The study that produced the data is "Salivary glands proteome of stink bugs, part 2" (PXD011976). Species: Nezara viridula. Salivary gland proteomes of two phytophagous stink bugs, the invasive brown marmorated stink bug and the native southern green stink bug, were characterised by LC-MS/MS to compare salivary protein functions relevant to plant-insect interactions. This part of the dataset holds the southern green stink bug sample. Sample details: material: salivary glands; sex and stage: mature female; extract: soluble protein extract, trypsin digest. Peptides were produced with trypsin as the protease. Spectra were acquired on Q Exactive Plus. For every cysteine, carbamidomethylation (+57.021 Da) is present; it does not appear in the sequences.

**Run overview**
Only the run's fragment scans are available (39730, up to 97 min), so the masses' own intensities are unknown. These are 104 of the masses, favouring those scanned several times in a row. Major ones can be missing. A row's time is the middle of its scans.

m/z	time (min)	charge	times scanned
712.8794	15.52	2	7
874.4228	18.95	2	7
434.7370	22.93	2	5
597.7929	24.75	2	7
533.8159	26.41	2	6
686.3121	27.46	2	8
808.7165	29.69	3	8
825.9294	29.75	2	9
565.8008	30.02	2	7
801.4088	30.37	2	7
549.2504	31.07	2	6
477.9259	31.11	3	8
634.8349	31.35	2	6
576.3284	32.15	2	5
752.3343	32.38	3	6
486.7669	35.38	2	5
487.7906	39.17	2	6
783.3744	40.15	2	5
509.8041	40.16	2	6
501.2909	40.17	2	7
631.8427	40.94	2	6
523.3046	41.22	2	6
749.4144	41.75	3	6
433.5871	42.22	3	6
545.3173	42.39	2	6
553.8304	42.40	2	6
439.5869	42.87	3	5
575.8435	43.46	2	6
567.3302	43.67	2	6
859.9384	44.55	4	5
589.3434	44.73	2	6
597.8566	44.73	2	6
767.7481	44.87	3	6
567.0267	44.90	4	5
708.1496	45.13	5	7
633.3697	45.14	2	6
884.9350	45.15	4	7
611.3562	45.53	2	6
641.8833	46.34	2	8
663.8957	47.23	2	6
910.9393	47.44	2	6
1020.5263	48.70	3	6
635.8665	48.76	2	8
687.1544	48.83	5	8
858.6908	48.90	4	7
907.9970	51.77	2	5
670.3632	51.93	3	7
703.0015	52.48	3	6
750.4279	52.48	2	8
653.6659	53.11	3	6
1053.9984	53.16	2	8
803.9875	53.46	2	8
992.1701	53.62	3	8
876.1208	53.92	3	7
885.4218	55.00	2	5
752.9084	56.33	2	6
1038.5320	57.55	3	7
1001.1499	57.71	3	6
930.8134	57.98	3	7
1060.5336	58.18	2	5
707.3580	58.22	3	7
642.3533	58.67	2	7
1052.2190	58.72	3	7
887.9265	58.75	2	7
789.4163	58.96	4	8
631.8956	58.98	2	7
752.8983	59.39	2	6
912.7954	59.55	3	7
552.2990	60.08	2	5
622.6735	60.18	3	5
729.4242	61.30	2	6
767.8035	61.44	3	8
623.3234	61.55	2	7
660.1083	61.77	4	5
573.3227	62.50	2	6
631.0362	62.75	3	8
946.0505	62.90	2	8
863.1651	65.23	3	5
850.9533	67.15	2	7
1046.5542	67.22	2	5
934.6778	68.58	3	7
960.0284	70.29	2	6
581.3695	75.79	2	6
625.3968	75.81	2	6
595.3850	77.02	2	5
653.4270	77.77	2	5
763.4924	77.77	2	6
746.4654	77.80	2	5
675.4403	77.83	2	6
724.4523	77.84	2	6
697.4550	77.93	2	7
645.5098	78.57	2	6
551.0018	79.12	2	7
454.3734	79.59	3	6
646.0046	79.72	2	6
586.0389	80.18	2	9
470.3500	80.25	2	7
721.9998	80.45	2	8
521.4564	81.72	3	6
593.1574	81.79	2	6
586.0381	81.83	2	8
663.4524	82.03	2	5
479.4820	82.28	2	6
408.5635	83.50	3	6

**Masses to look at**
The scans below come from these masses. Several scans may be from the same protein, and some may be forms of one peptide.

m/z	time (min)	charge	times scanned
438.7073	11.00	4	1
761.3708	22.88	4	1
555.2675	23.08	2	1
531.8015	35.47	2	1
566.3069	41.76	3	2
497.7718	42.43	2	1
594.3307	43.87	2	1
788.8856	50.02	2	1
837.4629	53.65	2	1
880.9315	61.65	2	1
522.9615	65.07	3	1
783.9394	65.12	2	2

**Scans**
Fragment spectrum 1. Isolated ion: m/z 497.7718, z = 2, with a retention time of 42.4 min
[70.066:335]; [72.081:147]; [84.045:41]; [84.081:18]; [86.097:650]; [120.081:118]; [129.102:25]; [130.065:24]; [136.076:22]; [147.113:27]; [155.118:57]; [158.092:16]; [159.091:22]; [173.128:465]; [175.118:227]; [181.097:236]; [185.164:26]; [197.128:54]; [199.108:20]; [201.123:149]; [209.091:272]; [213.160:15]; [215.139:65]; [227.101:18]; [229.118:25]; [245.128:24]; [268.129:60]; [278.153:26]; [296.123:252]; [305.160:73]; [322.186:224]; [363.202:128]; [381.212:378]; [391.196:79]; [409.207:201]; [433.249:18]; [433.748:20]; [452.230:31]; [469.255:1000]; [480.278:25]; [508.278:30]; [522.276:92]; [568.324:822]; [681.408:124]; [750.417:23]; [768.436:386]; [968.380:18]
Leading candidate: EPSLVFFR (high, 99%)
Source protein: Thioredoxin domain-containing protein (NEZAVI_LOCUS12523, A0A9P0HL61)
Marked peaks:
- 70.066: immonium P
- 72.081: immonium V
- 84.045: immonium E-H2O
- 86.097: immonium L/I
- 120.081: immonium F
- 158.092: y1-NH3
- 173.128: int. SL-CO
- 175.118: y1
- 185.164: int. LV-CO
- 199.108: a2
- 201.123: int. SL
- 209.091: b2-H2O
- 213.160: int. LV
- 227.101: b2
- 296.123: b3-H2O
- 305.160: y2-NH3
- 322.186: y2
- 409.207: b4-H2O
- 433.249: y7++
- 452.230: y3-NH3
- 469.255: y3
- 508.278: b5-H2O
- 568.324: y4
- 681.408: y5
- 750.417: y6-H2O
- 768.436: y6

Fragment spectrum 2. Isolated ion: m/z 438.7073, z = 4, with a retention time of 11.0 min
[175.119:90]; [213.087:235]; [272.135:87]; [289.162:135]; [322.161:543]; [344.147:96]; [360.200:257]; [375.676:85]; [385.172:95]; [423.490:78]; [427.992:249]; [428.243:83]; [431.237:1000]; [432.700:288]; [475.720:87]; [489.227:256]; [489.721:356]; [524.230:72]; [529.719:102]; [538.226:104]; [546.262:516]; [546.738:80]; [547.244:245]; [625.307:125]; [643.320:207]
Leading candidate: QHHHLNNNNPDAANR (fairly high, 90%)
Source protein: RRM domain-containing protein (NEZAVI_LOCUS13908, A0A9P0HPU3)
Marked peaks:
- 175.119: y1
- 213.087: int. PD
- 272.135: y2-NH3
- 289.162: y2
- 322.161: y6++
- 360.200: y3
- 375.676: b6-NH3++
- 385.172: b3-H2O
- 431.237: y4
- 432.700: b7-NH3++
- 489.227: b8-H2O++
- 489.721: b8-NH3++
- 546.262: y5
- 546.738: b9-NH3++
- 625.307: y6-H2O
- 643.320: y6

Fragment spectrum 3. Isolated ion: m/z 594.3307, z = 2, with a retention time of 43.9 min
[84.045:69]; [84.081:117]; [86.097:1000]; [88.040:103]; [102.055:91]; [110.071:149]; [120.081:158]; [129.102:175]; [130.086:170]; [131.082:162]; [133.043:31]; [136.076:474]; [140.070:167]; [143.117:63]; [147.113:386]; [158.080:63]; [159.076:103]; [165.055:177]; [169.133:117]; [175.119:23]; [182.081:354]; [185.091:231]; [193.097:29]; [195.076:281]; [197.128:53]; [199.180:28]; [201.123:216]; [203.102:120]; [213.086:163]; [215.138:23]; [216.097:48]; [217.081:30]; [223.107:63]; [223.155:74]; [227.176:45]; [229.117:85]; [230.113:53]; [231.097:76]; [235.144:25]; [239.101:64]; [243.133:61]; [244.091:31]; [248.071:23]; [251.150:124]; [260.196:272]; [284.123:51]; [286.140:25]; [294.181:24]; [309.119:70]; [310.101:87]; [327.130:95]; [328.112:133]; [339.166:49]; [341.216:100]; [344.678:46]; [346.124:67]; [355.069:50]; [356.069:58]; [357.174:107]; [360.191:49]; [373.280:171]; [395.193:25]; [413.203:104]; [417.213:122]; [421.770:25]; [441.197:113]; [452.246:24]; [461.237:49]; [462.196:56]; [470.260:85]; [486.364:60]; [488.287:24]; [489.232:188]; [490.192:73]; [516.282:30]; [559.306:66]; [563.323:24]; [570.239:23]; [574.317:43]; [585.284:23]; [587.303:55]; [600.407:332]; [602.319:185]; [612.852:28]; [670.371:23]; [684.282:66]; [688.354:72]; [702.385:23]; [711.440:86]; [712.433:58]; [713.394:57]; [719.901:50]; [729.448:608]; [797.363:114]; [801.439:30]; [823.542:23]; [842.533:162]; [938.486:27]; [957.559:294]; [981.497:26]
Leading candidate: ETDLENLLLK (high, 99%)
Source protein: Protein alan shepard (NEZAVI_LOCUS13573, A0A9P0MUB5)
Marked peaks:
- 84.045: immonium E-H2O
- 84.081: immonium K-NH3
- 86.097: immonium L/I
- 88.040: immonium D
- 102.055: a1
- 129.102: y1-H2O
- 130.086: y1-NH3
- 147.113: y1
- 199.180: int. LL-CO
- 201.123: int. DL-CO
- 203.102: a2
- 213.086: b2-H2O
- 215.138: int. LE-CO
- 216.097: int. EN-CO
- 217.081: int. TD
- 227.176: int. LL
- 229.117: int. DL
- 231.097: b2
- 243.133: int. LE
- 244.091: int. EN
- 260.196: y2
- 328.112: b3-H2O
- 339.166: int. LEN-H2O
- 341.216: int. NLL
- 346.124: b3
- 357.174: int. LEN
- 373.280: y3
- 421.770: y7++
- 441.197: b4-H2O
- 470.260: int. LENL
- 486.364: y4
- 570.239: b5-H2O
- 600.407: y5
- 684.282: b6-H2O
- 711.440: y6-H2O
- 729.448: y6
- 797.363: b7-H2O
- 842.533: y7
- 957.559: y8

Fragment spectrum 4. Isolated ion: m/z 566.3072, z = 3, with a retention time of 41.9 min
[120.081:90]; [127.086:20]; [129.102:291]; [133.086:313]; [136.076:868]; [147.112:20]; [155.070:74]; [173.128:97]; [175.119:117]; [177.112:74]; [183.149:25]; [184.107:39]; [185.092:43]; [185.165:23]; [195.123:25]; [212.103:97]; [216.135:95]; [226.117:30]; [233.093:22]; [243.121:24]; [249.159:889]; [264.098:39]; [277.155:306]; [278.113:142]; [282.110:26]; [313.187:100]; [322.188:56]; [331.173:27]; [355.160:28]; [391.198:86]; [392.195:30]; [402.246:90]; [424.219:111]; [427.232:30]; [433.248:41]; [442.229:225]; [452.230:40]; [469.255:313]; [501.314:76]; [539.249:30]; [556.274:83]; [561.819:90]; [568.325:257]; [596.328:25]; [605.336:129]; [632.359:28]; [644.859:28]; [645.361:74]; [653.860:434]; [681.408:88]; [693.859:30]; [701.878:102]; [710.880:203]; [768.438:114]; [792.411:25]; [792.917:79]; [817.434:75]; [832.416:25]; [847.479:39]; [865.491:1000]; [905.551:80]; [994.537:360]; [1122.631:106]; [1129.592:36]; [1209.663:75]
Against scan 1, the neutral mass is about 702.37 Da heavier. Recurring here: that scan's y1, y2, y3, y4, y5, y6 and y7++.
Leading candidate: LYNPSKEPSLVFFR (high, 99%)
Source protein: Thioredoxin domain-containing protein (NEZAVI_LOCUS12523, A0A9P0HL61)
Marked peaks:
- 120.081: immonium F
- 136.076: immonium Y
- 175.119: y1
- 184.107: int. NP-CO
- 185.092: int. PS
- 212.103: int. NP
- 216.135: int. SK
- 249.159: a2
- 277.155: b2
- 278.113: int. YN
- 313.187: int. PSK
- 322.188: y2
- 391.198: b3
- 427.232: int. NPSK
- 433.248: y7++
- 442.229: int. PSKE
- 452.230: y3-NH3
- 469.255: y3
- 561.819: y9++
- 568.325: y4
- 596.328: y10-H2O++
- 605.336: y10++
- 644.859: y11-H2O++
- 653.860: y11++
- 681.408: y5
- 701.878: y12-H2O++
- 710.880: y12++
- 768.438: y6
- 792.411: y13++
- 832.416: b7
- 847.479: y7-H2O
- 865.491: y7
- 994.537: y8
- 1122.631: y9
- 1129.592: b10
- 1209.663: y10

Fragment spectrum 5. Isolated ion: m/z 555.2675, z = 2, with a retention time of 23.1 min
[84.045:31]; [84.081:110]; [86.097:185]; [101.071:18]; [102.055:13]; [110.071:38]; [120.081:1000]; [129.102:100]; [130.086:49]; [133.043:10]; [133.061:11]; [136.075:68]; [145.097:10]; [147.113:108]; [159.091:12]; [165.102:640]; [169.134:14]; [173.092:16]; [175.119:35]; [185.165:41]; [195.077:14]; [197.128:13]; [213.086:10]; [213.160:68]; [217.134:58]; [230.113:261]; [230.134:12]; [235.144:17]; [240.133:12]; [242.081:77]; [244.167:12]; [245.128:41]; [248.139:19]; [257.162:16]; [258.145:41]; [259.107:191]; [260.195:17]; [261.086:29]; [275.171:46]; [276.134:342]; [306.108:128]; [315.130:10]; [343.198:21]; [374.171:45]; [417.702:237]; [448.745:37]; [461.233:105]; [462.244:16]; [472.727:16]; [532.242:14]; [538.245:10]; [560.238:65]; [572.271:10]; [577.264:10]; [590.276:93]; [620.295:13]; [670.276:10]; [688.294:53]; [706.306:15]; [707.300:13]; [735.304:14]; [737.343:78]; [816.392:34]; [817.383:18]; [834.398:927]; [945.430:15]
Leading candidate: FQPFEGEQK (high, 99%)
Source protein: UTP--glucose-1-phosphate uridylyltransferase (NEZAVI_LOCUS11781, A0A9P0MUM7)
Marked peaks:
- 84.045: immonium E-H2O
- 84.081: immonium K-NH3
- 101.071: immonium Q
- 102.055: immonium E
- 120.081: immonium F
- 129.102: y1-H2O
- 130.086: y1-NH3
- 147.113: y1
- 217.134: int. PF-CO
- 245.128: int. PF
- 248.139: a2
- 257.162: y2-H2O
- 258.145: y2-NH3
- 259.107: b2-NH3
- 275.171: y2
- 276.134: b2
- 315.130: int. GEQ
- 374.171: int. PFE
- 417.702: y7++
- 461.233: y4
- 472.727: y8-H2O++
- 572.271: y5-H2O
- 590.276: y5
- 688.294: int. PFEGEQ
- 737.343: y6
- 816.392: y7-H2O
- 834.398: y7
- 945.430: y8-NH3

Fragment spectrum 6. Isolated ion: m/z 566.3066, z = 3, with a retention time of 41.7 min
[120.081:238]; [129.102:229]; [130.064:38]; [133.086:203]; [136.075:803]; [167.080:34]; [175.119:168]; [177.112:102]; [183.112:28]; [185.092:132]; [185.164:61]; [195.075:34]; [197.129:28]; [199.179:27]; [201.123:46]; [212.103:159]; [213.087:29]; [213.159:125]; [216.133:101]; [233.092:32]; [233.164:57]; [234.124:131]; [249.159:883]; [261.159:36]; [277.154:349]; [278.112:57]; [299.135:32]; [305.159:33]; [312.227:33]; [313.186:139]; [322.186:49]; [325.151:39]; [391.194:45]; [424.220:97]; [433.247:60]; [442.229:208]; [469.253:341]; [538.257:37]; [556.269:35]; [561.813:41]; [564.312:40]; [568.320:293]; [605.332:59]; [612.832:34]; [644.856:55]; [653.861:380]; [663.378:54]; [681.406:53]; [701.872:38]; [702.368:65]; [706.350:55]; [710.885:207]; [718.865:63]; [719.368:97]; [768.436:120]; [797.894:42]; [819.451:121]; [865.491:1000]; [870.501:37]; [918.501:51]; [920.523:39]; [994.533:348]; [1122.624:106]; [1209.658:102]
Same precursor as scan 4 and at about the same time. The peaks in common include scan 4's y7++, y8, y9, y9++, y10, y10++, y11++ and y12++.
Leading candidate: LYNPSKEPSLVFFR (high, 99%)
Source protein: Thioredoxin domain-containing protein (NEZAVI_LOCUS12523, A0A9P0HL61)
Marked peaks:
- 120.081: immonium F
- 136.075: immonium Y
- 167.080: int. PS-H2O
- 175.119: y1
- 183.112: int. SL-H2O
- 185.092: int. PS
- 185.164: int. LV-CO
- 201.123: int. SL
- 212.103: int. NP
- 213.159: int. LV
- 216.133: int. SK
- 249.159: a2
- 277.154: b2
- 278.112: int. YN
- 299.135: int. NPS
- 305.159: y2-NH3
- 313.186: int. PSK
- 322.186: y2
- 391.194: b3
- 433.247: y7++
- 442.229: int. PSKE
- 469.253: y3
- 561.813: y9++
- 568.320: y4
- 605.332: y10++
- 644.856: y11-H2O++
- 653.861: y11++
- 681.406: y5
- 701.872: y12-H2O++
- 702.368: y12-NH3++
- 710.885: y12++
- 768.436: y6
- 865.491: y7
- 994.533: y8
- 1122.624: y9
- 1209.658: y10

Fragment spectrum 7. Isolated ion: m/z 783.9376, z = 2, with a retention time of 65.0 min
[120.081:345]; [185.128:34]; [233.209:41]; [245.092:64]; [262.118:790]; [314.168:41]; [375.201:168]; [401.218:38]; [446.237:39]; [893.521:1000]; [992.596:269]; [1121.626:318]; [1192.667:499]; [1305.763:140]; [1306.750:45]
Leading candidate: FNIAEVPTFLFLR (fairly high, 90%)
Source protein: Thioredoxin domain-containing protein (NEZAVI_LOCUS12523, A0A9P0HL61)
Marked peaks:
- 120.081: immonium F
- 185.128: int. IA
- 245.092: b2-NH3
- 262.118: b2
- 314.168: int. IAE
- 375.201: b3
- 446.237: b4
- 893.521: y7
- 992.596: y8
- 1121.626: y9
- 1192.667: y10
- 1305.763: y11

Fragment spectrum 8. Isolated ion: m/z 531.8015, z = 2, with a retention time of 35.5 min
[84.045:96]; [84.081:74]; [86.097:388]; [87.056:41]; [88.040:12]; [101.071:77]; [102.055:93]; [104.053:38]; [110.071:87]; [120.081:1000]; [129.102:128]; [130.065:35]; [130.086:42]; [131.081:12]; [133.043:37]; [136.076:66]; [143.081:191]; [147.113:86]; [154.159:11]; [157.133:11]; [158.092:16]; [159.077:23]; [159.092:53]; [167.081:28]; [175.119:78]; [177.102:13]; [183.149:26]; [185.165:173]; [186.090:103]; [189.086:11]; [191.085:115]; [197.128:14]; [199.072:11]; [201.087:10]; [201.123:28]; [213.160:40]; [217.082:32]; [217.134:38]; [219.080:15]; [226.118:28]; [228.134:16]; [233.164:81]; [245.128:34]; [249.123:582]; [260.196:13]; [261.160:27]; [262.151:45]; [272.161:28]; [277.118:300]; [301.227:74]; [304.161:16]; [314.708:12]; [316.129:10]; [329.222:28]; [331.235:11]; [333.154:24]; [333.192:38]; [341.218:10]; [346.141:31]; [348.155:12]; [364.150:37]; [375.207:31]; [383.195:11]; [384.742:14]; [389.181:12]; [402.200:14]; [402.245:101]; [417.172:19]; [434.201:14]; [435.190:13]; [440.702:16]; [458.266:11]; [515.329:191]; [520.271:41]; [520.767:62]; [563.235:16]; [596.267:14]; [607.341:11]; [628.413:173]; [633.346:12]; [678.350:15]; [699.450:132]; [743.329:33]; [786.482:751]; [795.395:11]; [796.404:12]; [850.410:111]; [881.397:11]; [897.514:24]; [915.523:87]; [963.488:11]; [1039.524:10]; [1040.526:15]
Leading candidate: FESALINIR (high, 99%)
Source protein: Thioredoxin domain-containing protein (NEZAVI_LOCUS12523, A0A9P0HL61)
Marked peaks:
- 84.045: immonium E-H2O
- 86.097: immonium L/I
- 87.056: immonium N
- 102.055: immonium E
- 120.081: immonium F
- 131.081: int. SA-CO
- 158.092: y1-NH3
- 159.077: int. SA
- 175.119: y1
- 189.086: int. ES-CO
- 199.072: int. ES-H2O
- 217.082: int. ES
- 228.134: int. IN
- 249.123: a2
- 272.161: int. SAL
- 277.118: b2
- 314.708: y5++
- 341.218: int. LIN
- 346.141: b3-H2O
- 364.150: b3
- 384.742: y7-H2O++
- 402.245: y3
- 417.172: b4-H2O
- 435.190: b4
- 458.266: y8++
- 515.329: y4
- 628.413: y5
- 699.450: y6
- 786.482: y7
- 897.514: y8-H2O
- 915.523: y8

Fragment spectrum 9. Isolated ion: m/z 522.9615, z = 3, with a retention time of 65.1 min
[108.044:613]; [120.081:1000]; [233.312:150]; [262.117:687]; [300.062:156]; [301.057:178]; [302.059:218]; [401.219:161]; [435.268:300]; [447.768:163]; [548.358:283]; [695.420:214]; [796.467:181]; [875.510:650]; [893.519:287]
Leading candidate: FNIAEVPTFLFLR (high, 99%)
Source protein: Thioredoxin domain-containing protein (NEZAVI_LOCUS12523, A0A9P0HL61)
Marked peaks:
- 120.081: immonium F
- 262.117: b2
- 435.268: y3
- 548.358: y4
- 695.420: y5
- 796.467: y6
- 875.510: y7-H2O
- 893.519: y7

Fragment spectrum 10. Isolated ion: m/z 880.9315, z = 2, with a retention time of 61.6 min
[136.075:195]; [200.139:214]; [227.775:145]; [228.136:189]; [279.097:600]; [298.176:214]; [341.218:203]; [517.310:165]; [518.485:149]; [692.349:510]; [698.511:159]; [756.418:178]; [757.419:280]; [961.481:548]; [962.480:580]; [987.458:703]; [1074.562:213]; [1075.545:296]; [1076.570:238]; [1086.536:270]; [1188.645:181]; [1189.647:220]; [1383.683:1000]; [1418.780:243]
Leading candidate: YDVPSLVAFASDWYK (fairly high, 90%)
Source protein: Thioredoxin domain-containing protein (NEZAVI_LOCUS12523, A0A9P0HL61)
Marked peaks:
- 136.075: immonium Y
- 279.097: b2
- 298.176: int. PSL
- 692.349: y12++
- 987.458: y8
- 1086.536: y9
- 1383.683: y12

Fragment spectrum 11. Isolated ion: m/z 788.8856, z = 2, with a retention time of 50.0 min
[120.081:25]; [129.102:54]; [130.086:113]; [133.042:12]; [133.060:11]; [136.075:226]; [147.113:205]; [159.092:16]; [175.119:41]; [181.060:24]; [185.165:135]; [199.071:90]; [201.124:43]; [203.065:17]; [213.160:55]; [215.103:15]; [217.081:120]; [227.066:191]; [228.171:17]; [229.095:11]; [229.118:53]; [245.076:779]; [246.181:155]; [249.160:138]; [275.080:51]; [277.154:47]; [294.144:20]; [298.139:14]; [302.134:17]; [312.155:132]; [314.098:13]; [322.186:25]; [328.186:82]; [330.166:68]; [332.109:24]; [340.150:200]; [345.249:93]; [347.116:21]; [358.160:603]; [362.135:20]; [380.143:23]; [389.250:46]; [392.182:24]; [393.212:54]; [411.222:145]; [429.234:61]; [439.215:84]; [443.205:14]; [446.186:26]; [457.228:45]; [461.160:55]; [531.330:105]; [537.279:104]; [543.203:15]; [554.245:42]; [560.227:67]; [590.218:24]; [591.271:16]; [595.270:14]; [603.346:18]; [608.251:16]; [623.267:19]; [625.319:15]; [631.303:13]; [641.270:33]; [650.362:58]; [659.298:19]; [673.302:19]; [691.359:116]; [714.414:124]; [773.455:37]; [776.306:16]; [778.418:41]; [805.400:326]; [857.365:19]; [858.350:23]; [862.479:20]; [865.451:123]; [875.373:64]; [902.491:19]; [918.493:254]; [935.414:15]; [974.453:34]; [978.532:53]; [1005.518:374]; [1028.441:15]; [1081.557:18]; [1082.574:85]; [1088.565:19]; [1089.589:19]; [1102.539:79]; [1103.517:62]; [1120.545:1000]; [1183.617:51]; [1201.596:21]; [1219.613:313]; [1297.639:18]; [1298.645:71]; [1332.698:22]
Leading candidate: EDLVDSLNCWVVK (high, 99%)
Source protein: Thioredoxin domain-containing protein (NEZAVI_LOCUS12523, A0A9P0HL61)
Marked peaks:
- 129.102: y1-H2O
- 130.086: y1-NH3
- 133.042: immonium C(cam)
- 147.113: y1
- 159.092: immonium W
- 185.165: int. LV-CO
- 201.124: int. SL
- 203.065: int. DS
- 213.160: int. LV
- 215.103: int. VD
- 217.081: a2
- 227.066: b2-H2O
- 228.171: y2-H2O
- 229.118: int. DL
- 245.076: b2
- 246.181: y2
- 275.080: int. NC
- 302.134: int. VDS
- 328.186: int. DLV
- 330.166: a3
- 340.150: b3-H2O
- 345.249: y3
- 347.116: int. CW
- 358.160: b3
- 429.234: a4
- 439.215: b4-H2O
- 446.186: int. CWV
- 457.228: b4
- 461.160: int. NCW
- 531.330: y4
- 554.245: b5-H2O
- 560.227: int. NCWV
- 691.359: y5
- 805.400: y6
- 918.493: y7
- 1005.518: y8
- 1028.441: b9-H2O
- 1102.539: y9-H2O
- 1103.517: y9-NH3
- 1120.545: y9
- 1201.596: y10-H2O
- 1219.613: y10
- 1332.698: y11
Probably mixed in: LYDTYGFPLDLTR (2+, m/z 787.40): y1 175.119, b2 277.154, y3 389.250, b3 392.182, y6 714.414, y11 1297.639

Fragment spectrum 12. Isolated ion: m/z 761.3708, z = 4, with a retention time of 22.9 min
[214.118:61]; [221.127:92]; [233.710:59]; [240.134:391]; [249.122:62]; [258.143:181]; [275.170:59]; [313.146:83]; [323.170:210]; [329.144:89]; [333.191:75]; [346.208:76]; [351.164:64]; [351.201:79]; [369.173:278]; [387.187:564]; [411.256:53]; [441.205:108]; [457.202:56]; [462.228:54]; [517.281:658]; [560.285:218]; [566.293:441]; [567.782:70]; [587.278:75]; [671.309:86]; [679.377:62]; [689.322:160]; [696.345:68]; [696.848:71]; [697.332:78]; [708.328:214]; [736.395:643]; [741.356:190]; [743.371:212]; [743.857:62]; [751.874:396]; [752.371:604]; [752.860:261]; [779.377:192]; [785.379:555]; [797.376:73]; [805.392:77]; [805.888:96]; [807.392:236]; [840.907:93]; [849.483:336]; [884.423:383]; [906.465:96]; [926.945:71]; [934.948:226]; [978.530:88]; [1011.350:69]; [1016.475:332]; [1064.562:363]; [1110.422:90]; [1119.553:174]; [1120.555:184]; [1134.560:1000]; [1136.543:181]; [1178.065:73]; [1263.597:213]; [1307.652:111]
Leading candidate: FTPSQGAPPQYTSAQAQYPHHNSVSVSR (fairly high, 90%)
Source protein: Protein alan shepard (NEZAVI_LOCUS13573, A0A9P0MUB5)
Marked peaks:
- 221.127: a2
- 249.122: b2
- 313.146: int. PSQ
- 323.170: int. PPQ
- 441.205: int. PSQGA
- 560.285: y10++
- 587.278: int. PPQYT
- 671.309: b7-H2O
- 689.322: b7
- 696.848: y12-H2O++
- 697.332: y12-NH3++
- 741.356: y13++
- 785.379: y21+++
- 805.392: y14++
- 805.888: y14++ isotope
- 840.907: y15++
- 884.423: y16++
- 934.948: y17++
- 1016.475: y18++
- 1119.553: y10
- 1120.555: y10 isotope

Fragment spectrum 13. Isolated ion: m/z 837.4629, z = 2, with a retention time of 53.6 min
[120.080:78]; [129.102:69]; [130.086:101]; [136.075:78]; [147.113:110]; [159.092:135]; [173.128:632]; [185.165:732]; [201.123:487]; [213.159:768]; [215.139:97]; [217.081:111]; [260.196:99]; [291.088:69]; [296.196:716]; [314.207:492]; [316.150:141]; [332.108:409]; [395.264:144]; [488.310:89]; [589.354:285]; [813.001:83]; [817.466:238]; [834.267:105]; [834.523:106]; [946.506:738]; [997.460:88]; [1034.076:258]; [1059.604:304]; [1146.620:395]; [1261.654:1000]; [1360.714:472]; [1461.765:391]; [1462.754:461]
Leading candidate: VLTVDSIEEVTEVLK (high, 99%)
Source protein: protein O-GlcNAcase (NEZAVI_LOCUS13479, A0A9P0HP33)
Marked peaks:
- 129.102: y1-H2O
- 130.086: y1-NH3
- 147.113: y1
- 173.128: int. TV-CO
- 185.165: a2
- 201.123: int. TV
- 213.159: b2
- 215.139: int. LT
- 260.196: y2
- 296.196: b3-H2O
- 314.207: b3
- 316.150: int. TVD
- 395.264: b4-H2O
- 488.310: y4
- 589.354: y5
- 817.466: y7
- 946.506: y8
- 1146.620: y10
- 1261.654: y11
- 1360.714: y12
- 1461.765: y13

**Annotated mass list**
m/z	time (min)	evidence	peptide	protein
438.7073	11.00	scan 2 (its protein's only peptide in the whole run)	QHHHLNNNNPDAANR	RRM domain-containing protein (A0A9P0HPU3) (rests on one peptide)
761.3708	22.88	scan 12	FTPSQGAPPQYTSAQAQYPHHNSVSVSR	Protein alan shepard (A0A9P0MUB5)
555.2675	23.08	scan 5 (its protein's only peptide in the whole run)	FQPFEGEQK	UTP--glucose-1-phosphate uridylyltransferase (A0A9P0MUM7) (rests on one peptide)
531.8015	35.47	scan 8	FESALINIR	Thioredoxin domain-containing protein (A0A9P0HL61)
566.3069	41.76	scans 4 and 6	LYNPSKEPSLVFFR	Thioredoxin domain-containing protein (A0A9P0HL61)
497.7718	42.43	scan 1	EPSLVFFR	Thioredoxin domain-containing protein (A0A9P0HL61)
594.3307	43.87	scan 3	ETDLENLLLK	Protein alan shepard (A0A9P0MUB5)
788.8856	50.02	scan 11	EDLVDSLNCWVVK	Thioredoxin domain-containing protein (A0A9P0HL61)
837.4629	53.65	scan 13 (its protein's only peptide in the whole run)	VLTVDSIEEVTEVLK	protein O-GlcNAcase (A0A9P0HP33) (rests on one peptide)
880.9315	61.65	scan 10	YDVPSLVAFASDWYK	Thioredoxin domain-containing protein (A0A9P0HL61)
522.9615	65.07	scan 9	FNIAEVPTFLFLR	Thioredoxin domain-containing protein (A0A9P0HL61)
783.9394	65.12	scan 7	FNIAEVPTFLFLR	Thioredoxin domain-containing protein (A0A9P0HL61)

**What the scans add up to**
- Scans 1, 4, 6, 7, 8, 9, 10 and 11: 6 peptides of Thioredoxin domain-containing protein (NEZAVI_LOCUS12523, A0A9P0HL61). These scans cover residues 55-76, 85-98, 196-208 and 220-234 of its 314 residues.
- Scans 3 and 12: 2 peptides of Protein alan shepard (NEZAVI_LOCUS13573, A0A9P0MUB5). These scans cover residues 49-76 and 241-250 of its 473 residues.